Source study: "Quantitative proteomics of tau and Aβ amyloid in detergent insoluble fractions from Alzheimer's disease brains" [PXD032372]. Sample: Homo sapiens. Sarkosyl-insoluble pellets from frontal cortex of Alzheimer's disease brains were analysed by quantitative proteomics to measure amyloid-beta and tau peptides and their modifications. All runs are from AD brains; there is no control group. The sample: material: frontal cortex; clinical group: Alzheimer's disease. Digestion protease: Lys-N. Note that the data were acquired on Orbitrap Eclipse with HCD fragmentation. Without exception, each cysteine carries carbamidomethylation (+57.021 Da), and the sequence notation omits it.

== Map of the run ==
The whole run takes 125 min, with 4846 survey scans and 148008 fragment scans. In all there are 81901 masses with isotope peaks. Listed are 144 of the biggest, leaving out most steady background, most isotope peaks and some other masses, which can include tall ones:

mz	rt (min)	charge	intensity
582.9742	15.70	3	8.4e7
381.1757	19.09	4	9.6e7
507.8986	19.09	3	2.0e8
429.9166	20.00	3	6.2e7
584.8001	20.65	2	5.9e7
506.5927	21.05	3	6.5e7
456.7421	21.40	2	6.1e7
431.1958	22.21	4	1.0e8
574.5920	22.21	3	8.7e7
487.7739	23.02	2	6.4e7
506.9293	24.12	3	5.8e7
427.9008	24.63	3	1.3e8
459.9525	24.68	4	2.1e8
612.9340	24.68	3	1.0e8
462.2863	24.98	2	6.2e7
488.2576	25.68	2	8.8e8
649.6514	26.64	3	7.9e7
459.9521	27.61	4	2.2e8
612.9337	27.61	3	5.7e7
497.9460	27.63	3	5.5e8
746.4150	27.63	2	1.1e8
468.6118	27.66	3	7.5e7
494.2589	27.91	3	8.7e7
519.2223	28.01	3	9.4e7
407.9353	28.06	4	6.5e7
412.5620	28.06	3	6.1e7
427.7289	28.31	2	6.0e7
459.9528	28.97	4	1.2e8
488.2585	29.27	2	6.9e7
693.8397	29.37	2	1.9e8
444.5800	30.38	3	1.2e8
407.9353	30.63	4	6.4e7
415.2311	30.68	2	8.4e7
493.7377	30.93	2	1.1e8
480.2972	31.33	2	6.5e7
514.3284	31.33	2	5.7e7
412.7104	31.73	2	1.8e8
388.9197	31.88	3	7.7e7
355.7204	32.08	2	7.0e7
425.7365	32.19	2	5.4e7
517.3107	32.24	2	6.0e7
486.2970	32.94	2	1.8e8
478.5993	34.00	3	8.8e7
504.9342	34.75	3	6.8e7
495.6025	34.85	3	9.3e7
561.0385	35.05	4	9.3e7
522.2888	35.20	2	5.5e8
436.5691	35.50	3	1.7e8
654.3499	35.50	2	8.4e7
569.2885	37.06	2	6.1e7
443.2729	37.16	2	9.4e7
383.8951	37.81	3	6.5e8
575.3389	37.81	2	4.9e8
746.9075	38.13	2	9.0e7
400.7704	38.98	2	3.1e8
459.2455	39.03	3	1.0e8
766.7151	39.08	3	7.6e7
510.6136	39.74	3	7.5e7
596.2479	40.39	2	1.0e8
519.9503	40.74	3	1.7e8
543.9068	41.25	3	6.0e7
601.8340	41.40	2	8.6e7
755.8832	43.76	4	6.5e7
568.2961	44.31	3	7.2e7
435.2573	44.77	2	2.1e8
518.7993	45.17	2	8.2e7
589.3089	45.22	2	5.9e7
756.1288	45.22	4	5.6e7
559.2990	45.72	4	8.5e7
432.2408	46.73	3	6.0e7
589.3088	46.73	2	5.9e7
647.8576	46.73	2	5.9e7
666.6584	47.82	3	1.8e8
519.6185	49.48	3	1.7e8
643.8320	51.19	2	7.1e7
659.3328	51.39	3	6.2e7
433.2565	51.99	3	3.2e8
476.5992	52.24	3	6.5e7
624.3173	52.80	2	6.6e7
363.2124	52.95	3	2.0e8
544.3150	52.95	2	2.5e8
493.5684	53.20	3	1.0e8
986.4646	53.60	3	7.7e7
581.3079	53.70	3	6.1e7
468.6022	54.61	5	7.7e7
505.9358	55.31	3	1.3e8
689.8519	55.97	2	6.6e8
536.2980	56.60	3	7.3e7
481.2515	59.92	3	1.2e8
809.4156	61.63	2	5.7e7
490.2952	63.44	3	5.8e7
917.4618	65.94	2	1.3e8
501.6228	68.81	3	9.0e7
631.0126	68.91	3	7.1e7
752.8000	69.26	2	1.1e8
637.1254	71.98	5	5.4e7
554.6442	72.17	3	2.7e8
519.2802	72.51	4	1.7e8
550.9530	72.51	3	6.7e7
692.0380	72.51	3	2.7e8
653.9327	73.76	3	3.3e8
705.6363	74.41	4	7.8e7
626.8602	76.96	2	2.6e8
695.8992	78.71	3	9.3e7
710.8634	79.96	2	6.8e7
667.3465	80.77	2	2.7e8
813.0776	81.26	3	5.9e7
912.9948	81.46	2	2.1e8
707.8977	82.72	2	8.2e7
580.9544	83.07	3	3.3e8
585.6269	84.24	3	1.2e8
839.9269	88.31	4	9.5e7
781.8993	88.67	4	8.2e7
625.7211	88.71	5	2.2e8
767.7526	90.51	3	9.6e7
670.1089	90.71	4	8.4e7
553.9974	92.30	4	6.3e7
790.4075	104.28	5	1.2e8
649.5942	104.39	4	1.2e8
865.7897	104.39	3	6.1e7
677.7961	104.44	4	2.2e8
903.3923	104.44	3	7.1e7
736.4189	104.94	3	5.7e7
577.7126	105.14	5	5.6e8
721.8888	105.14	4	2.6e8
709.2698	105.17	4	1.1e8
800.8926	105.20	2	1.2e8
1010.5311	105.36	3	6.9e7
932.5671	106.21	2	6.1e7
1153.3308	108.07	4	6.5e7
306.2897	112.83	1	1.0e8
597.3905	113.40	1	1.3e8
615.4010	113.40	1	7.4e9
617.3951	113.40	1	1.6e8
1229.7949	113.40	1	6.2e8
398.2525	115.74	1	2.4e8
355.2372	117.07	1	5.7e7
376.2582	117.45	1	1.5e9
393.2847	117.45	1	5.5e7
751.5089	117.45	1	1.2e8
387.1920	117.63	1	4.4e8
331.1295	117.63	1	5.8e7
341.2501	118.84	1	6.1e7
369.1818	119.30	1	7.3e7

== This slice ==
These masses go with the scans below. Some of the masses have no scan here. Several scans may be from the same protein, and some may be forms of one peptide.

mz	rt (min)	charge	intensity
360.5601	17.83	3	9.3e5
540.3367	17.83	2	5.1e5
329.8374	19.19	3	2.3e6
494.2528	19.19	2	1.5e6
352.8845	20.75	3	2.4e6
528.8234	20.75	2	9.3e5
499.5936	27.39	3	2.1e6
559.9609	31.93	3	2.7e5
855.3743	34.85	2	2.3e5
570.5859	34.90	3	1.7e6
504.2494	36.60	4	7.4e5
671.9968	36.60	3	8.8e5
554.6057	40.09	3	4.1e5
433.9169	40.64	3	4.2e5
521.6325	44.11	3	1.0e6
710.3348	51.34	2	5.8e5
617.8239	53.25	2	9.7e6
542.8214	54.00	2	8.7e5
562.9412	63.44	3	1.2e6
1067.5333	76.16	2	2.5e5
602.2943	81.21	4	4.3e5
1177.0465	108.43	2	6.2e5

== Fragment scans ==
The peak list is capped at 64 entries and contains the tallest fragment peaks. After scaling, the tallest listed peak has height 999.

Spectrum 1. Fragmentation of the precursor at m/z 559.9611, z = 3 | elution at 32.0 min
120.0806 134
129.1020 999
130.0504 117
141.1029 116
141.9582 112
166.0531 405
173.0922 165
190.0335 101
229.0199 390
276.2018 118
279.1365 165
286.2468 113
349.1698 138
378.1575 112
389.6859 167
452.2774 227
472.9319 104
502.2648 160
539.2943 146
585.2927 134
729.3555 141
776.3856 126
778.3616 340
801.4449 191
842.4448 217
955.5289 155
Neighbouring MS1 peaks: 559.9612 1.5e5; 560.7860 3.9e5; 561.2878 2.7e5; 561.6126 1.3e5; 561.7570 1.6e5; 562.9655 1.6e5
Fragment assignments: 120.0806 is immonium F, 129.1020 is b2++, 130.0504 is y1-H2O, 389.6859 is y6++, 502.2648 is internal PEFK, 778.3616 is y6, 801.4449 is b8
Sequence: KKVESTGAVPEFKEE - 0.60
Source protein: Hydroxysteroid dehydrogenase-like protein 2 (HSDL2, Q6YN16), if the peptide is right

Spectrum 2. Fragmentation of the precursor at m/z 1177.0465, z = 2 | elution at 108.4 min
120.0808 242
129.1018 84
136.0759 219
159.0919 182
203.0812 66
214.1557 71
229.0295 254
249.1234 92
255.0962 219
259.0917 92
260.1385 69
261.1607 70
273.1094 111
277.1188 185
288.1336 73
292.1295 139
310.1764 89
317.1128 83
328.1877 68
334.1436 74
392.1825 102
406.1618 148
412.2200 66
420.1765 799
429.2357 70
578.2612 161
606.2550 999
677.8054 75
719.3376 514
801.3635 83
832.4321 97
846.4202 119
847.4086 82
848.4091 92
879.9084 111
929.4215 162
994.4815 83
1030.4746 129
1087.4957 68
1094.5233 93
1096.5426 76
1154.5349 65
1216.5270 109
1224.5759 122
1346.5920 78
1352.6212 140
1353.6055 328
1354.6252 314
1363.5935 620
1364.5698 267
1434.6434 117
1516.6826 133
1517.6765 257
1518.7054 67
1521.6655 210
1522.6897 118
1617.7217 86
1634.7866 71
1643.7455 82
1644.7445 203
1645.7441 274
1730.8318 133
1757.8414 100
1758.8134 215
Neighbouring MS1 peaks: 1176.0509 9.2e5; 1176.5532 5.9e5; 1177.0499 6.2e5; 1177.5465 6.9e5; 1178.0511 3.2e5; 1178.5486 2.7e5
Fragment assignments: 120.0808 is immonium F, 159.0919 is immonium W, 249.1234 is internal EF-CO, 255.0962 is b2-H2O, 260.1385 is internal TW-CO, 273.1094 is b2, 277.1188 is internal EF, 288.1336 is internal TW, 334.1436 is y2, 392.1825 is a3, 412.2200 is internal PGEK, 420.1765 is b3, 578.2612 is a4, 606.2550 is b4, 719.3376 is b5, 832.4321 is b6, 1094.5233 is b18-H2O++, 1346.5920 is y11-NH3, 1363.5935 is y11, 1434.6434 is y12, 1521.6655 is y13, 1617.7217 is y14-NH3, 1644.7445 is b14-H2O, 1645.7441 is b14-NH3, 1730.8318 is y15-NH3
Sequence: (ac)-TEFWLISAPGEKTCQQTWE - 0.90
Source protein: V-type proton ATPase subunit C 1 (ATP6V1C1, P21283)

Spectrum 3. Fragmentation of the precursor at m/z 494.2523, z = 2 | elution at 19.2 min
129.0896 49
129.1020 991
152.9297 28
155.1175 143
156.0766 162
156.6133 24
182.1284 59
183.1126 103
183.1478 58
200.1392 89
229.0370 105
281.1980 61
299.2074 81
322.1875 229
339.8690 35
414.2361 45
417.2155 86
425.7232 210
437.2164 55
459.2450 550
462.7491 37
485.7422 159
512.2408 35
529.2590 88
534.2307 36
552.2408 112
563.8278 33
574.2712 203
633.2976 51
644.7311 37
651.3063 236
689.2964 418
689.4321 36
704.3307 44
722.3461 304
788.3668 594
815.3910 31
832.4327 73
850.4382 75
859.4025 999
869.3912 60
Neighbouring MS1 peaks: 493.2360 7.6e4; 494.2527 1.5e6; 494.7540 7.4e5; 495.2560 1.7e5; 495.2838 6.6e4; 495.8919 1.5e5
Fragment assignments: 156.0766 is y1, 182.1284 is b2-H2O, 183.1126 is b2-NH3, 200.1392 is b2, 281.1980 is b3-H2O, 299.2074 is b3, 414.2361 is b4, 459.2450 is y3, 485.7422 is prec-NH3++, 529.2590 is b5, 534.2307 is internal DDFR, 574.2712 is y4, 689.2964 is y5, 788.3668 is y6, 832.4327 is b7, 859.4025 is y7
Sequence: KAVDDFRH - 0.99
Source protein: V-type proton ATPase subunit C 1 (ATP6V1C1, P21283)

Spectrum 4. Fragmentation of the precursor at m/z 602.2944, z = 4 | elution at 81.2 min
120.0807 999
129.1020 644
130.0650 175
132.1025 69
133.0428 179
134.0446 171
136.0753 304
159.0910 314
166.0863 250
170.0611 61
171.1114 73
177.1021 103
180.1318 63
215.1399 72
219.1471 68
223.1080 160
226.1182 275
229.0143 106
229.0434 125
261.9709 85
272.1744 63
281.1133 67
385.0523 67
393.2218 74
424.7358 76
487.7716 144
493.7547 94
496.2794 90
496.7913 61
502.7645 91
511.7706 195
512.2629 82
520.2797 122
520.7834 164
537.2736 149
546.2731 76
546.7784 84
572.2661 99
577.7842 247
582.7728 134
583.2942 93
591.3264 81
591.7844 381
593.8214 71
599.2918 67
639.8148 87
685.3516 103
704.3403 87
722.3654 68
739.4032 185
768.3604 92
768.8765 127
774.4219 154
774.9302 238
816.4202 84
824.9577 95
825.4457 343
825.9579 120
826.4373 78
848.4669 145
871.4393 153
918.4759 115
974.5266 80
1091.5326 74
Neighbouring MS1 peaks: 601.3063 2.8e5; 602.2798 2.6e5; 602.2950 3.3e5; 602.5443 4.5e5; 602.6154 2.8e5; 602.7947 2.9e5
Fragment assignments: 120.0807 is immonium F, 133.0428 is immonium C(cam), 134.0446 is y1, 136.0753 is immonium Y, 159.0910 is immonium W, 281.1133 is y2, 424.7358 is b7++, 502.7645 is b9-H2O++, 511.7706 is b9++, 572.2661 is y4, 582.7728 is b10-H2O++, 591.3264 is internal WIKY, 591.7844 is b10++, 685.3516 is y5, 704.3403 is b12++, 768.3604 is b13++, 848.4669 is b7, 871.4393 is y6, 918.4759 is b8-NH3
Sequence: KLRSSFESSCPQQWIKYFD - 0.99
Source protein: Cytochrome c oxidase assembly factor 6 homolog (COA6, Q5JTJ3)

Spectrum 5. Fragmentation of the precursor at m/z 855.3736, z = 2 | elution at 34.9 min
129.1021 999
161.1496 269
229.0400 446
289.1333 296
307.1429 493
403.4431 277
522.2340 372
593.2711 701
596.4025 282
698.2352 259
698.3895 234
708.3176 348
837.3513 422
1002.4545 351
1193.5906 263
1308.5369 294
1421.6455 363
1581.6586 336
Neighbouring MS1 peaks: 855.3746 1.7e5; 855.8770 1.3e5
Fragment assignments: 129.1021 is y1-H2O, 289.1333 is b2, 307.1429 is y2, 522.2340 is y4, 593.2711 is y5, 1002.4545 is b8, 1308.5369 is y11, 1581.6586 is y13
Sequence: KCLDENLEDASQCK - 0.99
Source protein: Cytochrome c oxidase assembly factor 6 homolog (COA6, Q5JTJ3)

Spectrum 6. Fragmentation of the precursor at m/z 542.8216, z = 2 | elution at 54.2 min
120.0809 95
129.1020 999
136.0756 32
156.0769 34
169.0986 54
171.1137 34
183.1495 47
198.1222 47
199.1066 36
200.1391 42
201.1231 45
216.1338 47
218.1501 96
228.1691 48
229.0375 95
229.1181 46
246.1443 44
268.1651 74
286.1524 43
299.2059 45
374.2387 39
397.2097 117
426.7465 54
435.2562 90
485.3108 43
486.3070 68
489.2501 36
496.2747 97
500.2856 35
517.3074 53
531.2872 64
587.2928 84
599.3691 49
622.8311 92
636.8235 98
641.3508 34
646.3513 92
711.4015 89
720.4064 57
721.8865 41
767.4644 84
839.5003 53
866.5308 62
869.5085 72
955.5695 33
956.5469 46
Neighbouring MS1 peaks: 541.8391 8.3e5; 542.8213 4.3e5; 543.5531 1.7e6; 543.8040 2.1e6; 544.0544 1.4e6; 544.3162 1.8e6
Fragment assignments: 198.1222 is b2-H2O, 199.1066 is b2-NH3, 216.1338 is b2, 229.1181 is y2-NH3, 246.1443 is y2, 374.2387 is y3, 426.7465 is y8-NH3++, 435.2562 is y8++, 711.4015 is b7, 839.5003 is b8, 869.5085 is y8, 956.5469 is y9
Sequence: KSPADIVKNL - 0.90
Source protein: Calcium-binding protein 39 (CAB39, Q9Y376)

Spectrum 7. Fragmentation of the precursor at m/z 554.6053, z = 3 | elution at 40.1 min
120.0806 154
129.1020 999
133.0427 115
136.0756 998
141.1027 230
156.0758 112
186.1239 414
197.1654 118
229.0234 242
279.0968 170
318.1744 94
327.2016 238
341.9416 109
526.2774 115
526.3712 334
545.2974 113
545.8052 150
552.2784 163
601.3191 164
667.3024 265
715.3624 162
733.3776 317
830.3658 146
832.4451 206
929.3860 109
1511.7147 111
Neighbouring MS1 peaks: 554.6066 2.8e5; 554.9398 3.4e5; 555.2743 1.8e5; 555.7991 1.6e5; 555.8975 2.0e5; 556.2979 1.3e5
Fragment assignments: 136.0756 is immonium Y, 186.1239 is internal GK, 279.0968 is internal YD, 318.1744 is y3, 545.2974 is b5, 552.2784 is y5, 667.3024 is y6, 715.3624 is b7-H2O, 733.3776 is b7, 830.3658 is y7, 832.4451 is b8, 1511.7147 is b14-H2O
Sequence: KLTSDSTVYDYAGKN - 0.90
Source protein: Cytochrome c oxidase subunit 7A2-like, mitochondrial (COX7A2L, O14548)

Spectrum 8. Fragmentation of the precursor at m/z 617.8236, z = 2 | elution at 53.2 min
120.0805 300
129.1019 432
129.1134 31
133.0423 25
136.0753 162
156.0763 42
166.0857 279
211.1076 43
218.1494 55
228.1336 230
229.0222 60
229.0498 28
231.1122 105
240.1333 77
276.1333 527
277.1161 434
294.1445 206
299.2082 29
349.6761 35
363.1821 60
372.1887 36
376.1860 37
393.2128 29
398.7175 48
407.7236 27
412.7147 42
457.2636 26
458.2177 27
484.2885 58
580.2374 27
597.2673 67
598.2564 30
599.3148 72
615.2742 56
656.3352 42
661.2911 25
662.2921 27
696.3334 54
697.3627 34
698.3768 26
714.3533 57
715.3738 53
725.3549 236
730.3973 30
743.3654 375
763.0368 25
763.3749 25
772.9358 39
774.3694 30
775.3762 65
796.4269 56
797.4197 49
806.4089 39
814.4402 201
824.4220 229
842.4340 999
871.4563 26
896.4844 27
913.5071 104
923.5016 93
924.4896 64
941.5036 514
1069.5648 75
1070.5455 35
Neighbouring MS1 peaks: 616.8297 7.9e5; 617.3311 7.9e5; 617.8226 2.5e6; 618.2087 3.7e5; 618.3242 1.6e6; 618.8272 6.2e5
Fragment assignments: 120.0805 is immonium F, 166.0857 is y1, 228.1336 is internal VQ, 276.1333 is y2-H2O, 277.1161 is y2-NH3, 294.1445 is y2, 299.2082 is b3, 363.1821 is b8-H2O++, 372.1887 is b8++, 376.1860 is y3-NH3, 393.2128 is y3, 412.7147 is b9-H2O++, 484.2885 is b5, 599.3148 is b6, 656.3352 is b7, 715.3738 is a8, 725.3549 is b8-H2O, 743.3654 is b8, 814.4402 is a9, 824.4220 is b9-H2O, 842.4340 is b9, 913.5071 is a10, 923.5016 is b10-H2O, 924.4896 is b10-NH3, 941.5036 is b10, 1069.5648 is b11
Sequence: KVAGQDGSVVQF - 0.99
Source protein: Small ubiquitin-related modifier 3 (SUMO3, P55854) (or a close relative)

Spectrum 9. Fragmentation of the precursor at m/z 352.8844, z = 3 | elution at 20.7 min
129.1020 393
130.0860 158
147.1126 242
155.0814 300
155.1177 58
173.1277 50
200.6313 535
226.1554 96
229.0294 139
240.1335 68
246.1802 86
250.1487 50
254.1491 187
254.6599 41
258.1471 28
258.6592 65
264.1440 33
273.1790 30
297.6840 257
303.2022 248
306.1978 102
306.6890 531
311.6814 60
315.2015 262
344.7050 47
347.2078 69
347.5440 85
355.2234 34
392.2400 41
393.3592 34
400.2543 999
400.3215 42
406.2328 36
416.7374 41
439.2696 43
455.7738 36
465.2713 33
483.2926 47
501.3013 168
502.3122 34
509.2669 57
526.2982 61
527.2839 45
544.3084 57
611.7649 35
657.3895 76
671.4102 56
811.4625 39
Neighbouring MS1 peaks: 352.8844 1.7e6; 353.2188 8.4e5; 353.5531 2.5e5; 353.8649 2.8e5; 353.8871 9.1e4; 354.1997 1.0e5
Fragment assignments: 129.1020 is y1-H2O, 130.0860 is y1-NH3, 147.1126 is y1, 155.0814 is internal PG, 200.6313 is y4++, 240.1335 is b2-H2O, 246.1802 is y2, 254.1491 is internal PGV, 258.1471 is b2, 264.1440 is b5-NH3++, 303.2022 is y3, 347.2078 is prec-NH3+++, 347.5440 is prec-NH3+++ M+1, 400.2543 is y4, 406.2328 is b8++, 439.2696 is b4-H2O, 455.7738 is b9++, 526.2982 is b5-H2O, 527.2839 is b5-NH3, 544.3084 is b5, 657.3895 is b6, 671.4102 is y7, 811.4625 is b8
Sequence: KEKASLPGVK - 0.99
Source protein: Elongation factor 1-beta (EEF1B2, P24534)

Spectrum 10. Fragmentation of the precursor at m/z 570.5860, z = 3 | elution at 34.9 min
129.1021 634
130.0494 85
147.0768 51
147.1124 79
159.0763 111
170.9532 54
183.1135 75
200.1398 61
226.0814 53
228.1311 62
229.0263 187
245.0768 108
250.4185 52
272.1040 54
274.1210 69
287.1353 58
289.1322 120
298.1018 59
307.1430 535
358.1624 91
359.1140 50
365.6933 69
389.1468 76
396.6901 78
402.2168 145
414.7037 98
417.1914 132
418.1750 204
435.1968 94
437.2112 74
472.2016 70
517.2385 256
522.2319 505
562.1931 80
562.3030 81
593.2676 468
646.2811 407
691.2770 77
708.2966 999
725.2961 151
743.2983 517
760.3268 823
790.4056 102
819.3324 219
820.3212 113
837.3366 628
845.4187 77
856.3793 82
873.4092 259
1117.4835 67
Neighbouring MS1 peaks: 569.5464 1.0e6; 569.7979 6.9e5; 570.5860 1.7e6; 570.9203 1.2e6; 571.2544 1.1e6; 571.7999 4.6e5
Same neutral mass as scan 5, at another charge and at about the same time. Recurring here: scan 5's b2, y2, y4 and y5.
Fragment assignments: 129.1021 is y1-H2O, 147.1124 is y1, 159.0763 is internal AS, 245.0768 is internal DE, 272.1040 is b2-NH3, 274.1210 is internal CL, 287.1353 is internal ASQ, 289.1322 is b2, 307.1430 is y2, 358.1624 is internal LDE, 389.1468 is internal CLD, 402.2168 is b3, 417.1914 is y3-H2O, 418.1750 is y3-NH3, 435.1968 is y3, 437.2112 is b7++, 472.2016 is internal LDEN, 517.2385 is b4, 522.2319 is y4, 593.2676 is y5, 646.2811 is b5, 691.2770 is y6-NH3, 708.2966 is y6, 743.2983 is b6-NH3, 760.3268 is b6, 819.3324 is y7-H2O, 820.3212 is y7-NH3, 837.3366 is y7, 845.4187 is a7, 856.3793 is b7-NH3, 873.4092 is b7, 1117.4835 is b9
Sequence: KCLDENLEDASQCK - 0.99
Source protein: Cytochrome c oxidase assembly factor 6 homolog (COA6, Q5JTJ3)

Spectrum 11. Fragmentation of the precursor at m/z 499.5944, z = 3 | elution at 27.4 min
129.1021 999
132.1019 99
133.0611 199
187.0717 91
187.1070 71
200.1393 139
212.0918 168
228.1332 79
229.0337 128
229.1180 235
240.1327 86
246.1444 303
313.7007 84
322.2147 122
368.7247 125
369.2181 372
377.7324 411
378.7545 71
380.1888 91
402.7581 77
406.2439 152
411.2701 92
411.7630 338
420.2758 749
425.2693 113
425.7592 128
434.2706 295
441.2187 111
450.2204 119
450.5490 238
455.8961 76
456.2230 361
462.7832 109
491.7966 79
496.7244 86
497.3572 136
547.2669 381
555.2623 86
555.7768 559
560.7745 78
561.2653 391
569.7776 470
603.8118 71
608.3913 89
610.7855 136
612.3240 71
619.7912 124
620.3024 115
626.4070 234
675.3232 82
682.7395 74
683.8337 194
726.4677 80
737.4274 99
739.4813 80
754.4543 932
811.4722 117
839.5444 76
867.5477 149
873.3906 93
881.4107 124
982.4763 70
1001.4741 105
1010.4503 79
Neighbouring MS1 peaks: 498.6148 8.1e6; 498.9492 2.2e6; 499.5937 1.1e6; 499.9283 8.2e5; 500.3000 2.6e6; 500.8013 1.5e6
Fragment assignments: 132.1019 is y1, 228.1332 is y2-H2O, 229.1180 is y2-NH3, 240.1327 is b2-H2O, 246.1444 is y2, 560.7745 is b10-H2O++, 561.2653 is b10-NH3++, 569.7776 is b10++, 1001.4741 is b9
Sequence: KEGVKTENDHINL - 0.90
Source protein: Small ubiquitin-related modifier 3 (SUMO3, P55854)

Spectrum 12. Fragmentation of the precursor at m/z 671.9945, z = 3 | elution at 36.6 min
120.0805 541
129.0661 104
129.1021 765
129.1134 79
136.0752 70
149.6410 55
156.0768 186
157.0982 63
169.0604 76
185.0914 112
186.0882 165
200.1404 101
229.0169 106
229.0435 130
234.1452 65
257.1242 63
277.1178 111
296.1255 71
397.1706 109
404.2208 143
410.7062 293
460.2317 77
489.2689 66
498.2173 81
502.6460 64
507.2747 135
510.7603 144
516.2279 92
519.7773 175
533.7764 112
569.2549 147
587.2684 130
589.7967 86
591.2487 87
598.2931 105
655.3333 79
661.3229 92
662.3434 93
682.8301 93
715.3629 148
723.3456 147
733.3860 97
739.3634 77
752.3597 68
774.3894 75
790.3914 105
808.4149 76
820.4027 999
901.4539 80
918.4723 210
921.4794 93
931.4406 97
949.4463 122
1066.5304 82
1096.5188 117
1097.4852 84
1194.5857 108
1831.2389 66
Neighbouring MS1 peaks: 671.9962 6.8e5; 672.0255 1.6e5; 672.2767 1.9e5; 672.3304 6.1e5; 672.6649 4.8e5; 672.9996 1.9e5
Fragment assignments: 120.0805 is immonium F, 234.1452 is y2, 257.1242 is internal AGQ, 410.7062 is y8++, 489.2689 is y5-H2O, 507.2747 is y5, 516.2279 is internal PSETT, 587.2684 is internal PSETTA, 662.3434 is b5, 723.3456 is y7, 733.3860 is b6, 820.4027 is y8, 901.4539 is b8-NH3, 918.4723 is b8, 931.4406 is y9-H2O, 949.4463 is y9, 1096.5188 is y10, 1194.5857 is b10
Sequence: KEKFEAGQFEPSETTAKS - 0.90
Source protein: Cytochrome c oxidase assembly factor 6 homolog (COA6, Q5JTJ3)

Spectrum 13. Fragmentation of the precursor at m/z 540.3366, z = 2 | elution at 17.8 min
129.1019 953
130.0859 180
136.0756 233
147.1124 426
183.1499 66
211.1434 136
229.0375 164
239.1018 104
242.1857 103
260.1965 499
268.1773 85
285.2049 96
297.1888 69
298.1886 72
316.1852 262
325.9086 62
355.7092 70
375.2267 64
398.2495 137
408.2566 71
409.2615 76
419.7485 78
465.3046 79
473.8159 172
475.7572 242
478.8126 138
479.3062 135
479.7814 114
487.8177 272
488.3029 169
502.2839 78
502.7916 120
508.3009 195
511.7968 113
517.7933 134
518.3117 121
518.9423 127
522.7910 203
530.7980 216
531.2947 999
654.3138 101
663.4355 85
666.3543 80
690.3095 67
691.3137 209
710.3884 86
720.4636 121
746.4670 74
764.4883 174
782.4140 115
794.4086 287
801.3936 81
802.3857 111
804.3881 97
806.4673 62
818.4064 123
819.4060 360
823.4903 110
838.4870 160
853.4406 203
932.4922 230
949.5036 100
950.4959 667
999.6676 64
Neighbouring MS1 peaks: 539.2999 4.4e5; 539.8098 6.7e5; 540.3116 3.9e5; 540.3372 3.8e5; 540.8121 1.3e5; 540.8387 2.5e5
Fragment assignments: 242.1857 is b2, 316.1852 is y3, 419.7485 is y7++, 478.8126 is b8-H2O++, 479.3062 is b8-NH3++, 487.8177 is b8++, 663.4355 is b5, 710.3884 is y6, 746.4670 is b6-H2O, 764.4883 is b6, 838.4870 is y7
Sequence: KIKRHTPLS - 0.90
Source protein: Small ubiquitin-related modifier 3 (SUMO3, P55854) (or a close relative)

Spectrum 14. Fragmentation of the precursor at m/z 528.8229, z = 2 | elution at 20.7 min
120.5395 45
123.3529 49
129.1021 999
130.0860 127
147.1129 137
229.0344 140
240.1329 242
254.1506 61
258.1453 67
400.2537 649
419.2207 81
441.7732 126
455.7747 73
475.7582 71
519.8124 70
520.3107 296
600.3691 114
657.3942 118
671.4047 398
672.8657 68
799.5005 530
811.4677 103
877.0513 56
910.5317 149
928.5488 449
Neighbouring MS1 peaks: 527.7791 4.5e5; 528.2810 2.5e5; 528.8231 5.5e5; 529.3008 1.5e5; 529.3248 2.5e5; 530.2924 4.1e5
Same neutral mass as scan 9, at another charge and at about the same time. The peaks in common include scan 9's b2, b6, b8, b9++, y1, y4 and y7.
Fragment assignments: 129.1021 is y1-H2O, 130.0860 is y1-NH3, 147.1129 is y1, 240.1329 is b2-H2O, 254.1506 is internal PGV, 258.1453 is b2, 400.2537 is y4, 455.7747 is b9++, 519.8124 is prec-H2O++, 520.3107 is prec-NH3++, 600.3691 is y6, 657.3942 is b6, 671.4047 is y7, 799.5005 is y8, 811.4677 is b8, 910.5317 is b9, 928.5488 is y9
Sequence: KEKASLPGVK - 0.99
Source protein: Elongation factor 1-beta (EEF1B2, P24534)

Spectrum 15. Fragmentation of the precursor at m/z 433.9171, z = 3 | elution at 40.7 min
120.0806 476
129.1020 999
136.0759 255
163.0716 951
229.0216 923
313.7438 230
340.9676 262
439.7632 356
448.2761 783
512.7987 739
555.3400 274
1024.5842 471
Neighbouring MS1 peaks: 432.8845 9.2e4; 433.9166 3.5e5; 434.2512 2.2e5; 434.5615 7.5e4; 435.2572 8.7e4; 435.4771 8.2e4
Fragment assignments: 163.0716 is y2, 439.7632 is b8-NH3++, 448.2761 is b8++, 512.7987 is b9++, 1024.5842 is b9
Sequence: KAARLQINELSG - 0.90
Source protein: Microtubule cross-linking factor 3 (MTCL3, Q5TF21)

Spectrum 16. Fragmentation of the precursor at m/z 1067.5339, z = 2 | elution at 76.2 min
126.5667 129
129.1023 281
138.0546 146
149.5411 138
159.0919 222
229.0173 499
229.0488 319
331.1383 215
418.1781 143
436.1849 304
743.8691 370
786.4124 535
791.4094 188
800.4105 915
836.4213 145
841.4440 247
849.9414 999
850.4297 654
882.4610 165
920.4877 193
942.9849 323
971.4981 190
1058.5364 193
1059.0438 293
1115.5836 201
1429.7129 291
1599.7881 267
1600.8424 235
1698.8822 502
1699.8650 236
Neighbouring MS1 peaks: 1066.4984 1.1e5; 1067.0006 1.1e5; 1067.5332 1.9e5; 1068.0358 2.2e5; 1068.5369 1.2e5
Fragment assignments: 159.0919 is immonium W, 331.1383 is internal WGS, 418.1781 is y4-H2O, 436.1849 is y4, 743.8691 is b13++, 791.4094 is b14-H2O++, 800.4105 is b14++, 841.4440 is b15-NH3++, 849.9414 is b15++, 942.9849 is b16++, 971.4981 is b17++, 1058.5364 is prec-H2O++, 1059.0438 is prec-H2O++ M+1, 1115.5836 is b9, 1429.7129 is b12, 1599.7881 is b14, 1698.8822 is b15
Sequence: KLEECVRSIQADGLVWGSS - 0.90
Source protein: Elongation factor 1-beta (EEF1B2, P24534)

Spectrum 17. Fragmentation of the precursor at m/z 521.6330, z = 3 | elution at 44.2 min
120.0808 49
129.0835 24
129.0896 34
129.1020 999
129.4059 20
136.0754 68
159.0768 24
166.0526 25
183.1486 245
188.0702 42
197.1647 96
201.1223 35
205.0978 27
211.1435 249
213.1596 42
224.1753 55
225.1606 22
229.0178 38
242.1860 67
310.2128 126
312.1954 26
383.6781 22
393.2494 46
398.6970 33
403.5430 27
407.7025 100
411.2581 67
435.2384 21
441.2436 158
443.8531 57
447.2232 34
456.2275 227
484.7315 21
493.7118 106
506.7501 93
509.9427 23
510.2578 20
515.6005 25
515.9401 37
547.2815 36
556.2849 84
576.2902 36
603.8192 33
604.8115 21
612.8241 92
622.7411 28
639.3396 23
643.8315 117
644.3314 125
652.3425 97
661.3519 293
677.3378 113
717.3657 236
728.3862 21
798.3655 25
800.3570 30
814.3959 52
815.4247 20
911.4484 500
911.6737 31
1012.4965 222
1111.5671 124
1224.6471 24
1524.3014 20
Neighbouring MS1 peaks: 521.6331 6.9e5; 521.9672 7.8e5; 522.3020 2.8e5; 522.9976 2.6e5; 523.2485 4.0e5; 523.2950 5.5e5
Fragment assignments: 183.1486 is internal LP-CO, 201.1223 is internal VT, 211.1435 is internal LP, 213.1596 is internal LV, 224.1753 is b2-H2O, 225.1606 is b2-NH3, 242.1860 is b2, 310.2128 is internal PLV, 398.6970 is y6-H2O++, 407.7025 is y6++, 411.2581 is internal PLVT, 447.2232 is y7-H2O++, 456.2275 is y7++, 506.7501 is y8++, 547.2815 is y9-H2O++, 556.2849 is y9++, 576.2902 is y4, 603.8192 is y10-H2O++, 612.8241 is y10++, 652.3425 is y11-H2O++, 661.3519 is y11++, 677.3378 is y5, 814.3959 is y6, 911.4484 is y7, 1012.4965 is y8, 1111.5671 is y9, 1224.6471 is y10
Sequence: KLPLVTPHTQCRL - 0.99
Source protein: 26S proteasome regulatory subunit 4 (PSMC1, P62191)

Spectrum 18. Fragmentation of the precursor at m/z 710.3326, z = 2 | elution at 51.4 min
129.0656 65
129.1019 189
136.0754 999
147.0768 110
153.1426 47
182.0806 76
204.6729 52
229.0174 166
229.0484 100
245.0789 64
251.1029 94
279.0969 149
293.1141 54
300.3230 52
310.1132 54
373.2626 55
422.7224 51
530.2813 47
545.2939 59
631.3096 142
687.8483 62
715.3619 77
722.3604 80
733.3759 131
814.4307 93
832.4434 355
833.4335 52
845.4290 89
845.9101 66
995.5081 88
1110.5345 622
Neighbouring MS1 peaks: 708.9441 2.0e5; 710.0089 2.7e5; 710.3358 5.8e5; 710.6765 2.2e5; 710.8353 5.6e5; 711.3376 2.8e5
Compared with scan 7, the neutral mass is about 242.14 Da lighter. Shared peaks include scan 7's b5, b7 and b8.
Fragment assignments: 129.0656 is y2-H2O, 136.0754 is immonium Y, 147.0768 is y2, 251.1029 is internal YD-CO, 279.0969 is internal YD, 545.2939 is b5, 715.3619 is b7-H2O, 733.3759 is b7, 814.4307 is b8-H2O, 832.4434 is b8, 995.5081 is b9, 1110.5345 is b10
Sequence: KLTSDSTVYDYAG - 0.99
Source protein: Cytochrome c oxidase subunit 7A2-like, mitochondrial (COX7A2L, O14548)

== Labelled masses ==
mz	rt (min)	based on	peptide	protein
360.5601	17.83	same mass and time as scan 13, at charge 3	KIKRHTPLS	SUMO3 (or a close relative)
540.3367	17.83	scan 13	KIKRHTPLS	SUMO3 (or a close relative)
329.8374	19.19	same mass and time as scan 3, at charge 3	KAVDDFRH	ATP6V1C1
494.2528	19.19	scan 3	KAVDDFRH	ATP6V1C1
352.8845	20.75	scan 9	KEKASLPGVK	EEF1B2
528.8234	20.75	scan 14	KEKASLPGVK	EEF1B2
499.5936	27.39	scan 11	KEGVKTENDHINL	SUMO3
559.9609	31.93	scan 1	KKVESTGAVPEFKEE (uncertain)	HSDL2, if the peptide is right
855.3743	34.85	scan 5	KCLDENLEDASQCK	COA6
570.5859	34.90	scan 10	KCLDENLEDASQCK	COA6
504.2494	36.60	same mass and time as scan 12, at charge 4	KEKFEAGQFEPSETTAKS	COA6
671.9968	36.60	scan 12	KEKFEAGQFEPSETTAKS	COA6
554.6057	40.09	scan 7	KLTSDSTVYDYAGKN	COX7A2L
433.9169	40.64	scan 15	KAARLQINELSG	MTCL3
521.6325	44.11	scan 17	KLPLVTPHTQCRL	PSMC1
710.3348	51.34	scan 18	KLTSDSTVYDYAG	COX7A2L
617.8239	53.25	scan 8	KVAGQDGSVVQF	SUMO3 (or a close relative)
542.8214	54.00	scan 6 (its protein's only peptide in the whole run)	KSPADIVKNL	CAB39 (rests on one peptide)
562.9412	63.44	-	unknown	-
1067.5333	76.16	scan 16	KLEECVRSIQADGLVWGSS	EEF1B2
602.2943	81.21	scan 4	KLRSSFESSCPQQWIKYFD	COA6
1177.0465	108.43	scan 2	(ac)-TEFWLISAPGEKTCQQTWE	ATP6V1C1

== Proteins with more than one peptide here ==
- Scans 2 and 3: 2 peptides of V-type proton ATPase subunit C 1 (ATP6V1C1, P21283). These scans cover residues 2-20 and 232-239 of its 382 residues.
- Scans 4, 5, 10 and 12: 3 peptides of Cytochrome c oxidase assembly factor 6 homolog (COA6, Q5JTJ3). These scans cover residues 67-99 and 108-125 of its 125 residues.
- Scans 7 and 18: 2 peptides of Cytochrome c oxidase subunit 7A2-like, mitochondrial (COX7A2L, O14548). These scans cover residues 44-58 of its 114 residues.
- Scans 8, 11 and 13: 3 peptides of Small ubiquitin-related modifier 3 (SUMO3, P55854). These scans cover residues 7-40 of its 103 residues. 2 of the peptides could also come from a close relative.
- Scans 9, 14 and 16: 2 peptides of Elongation factor 1-beta (EEF1B2, P24534). These scans cover residues 64-73 and 157-175 of its 225 residues.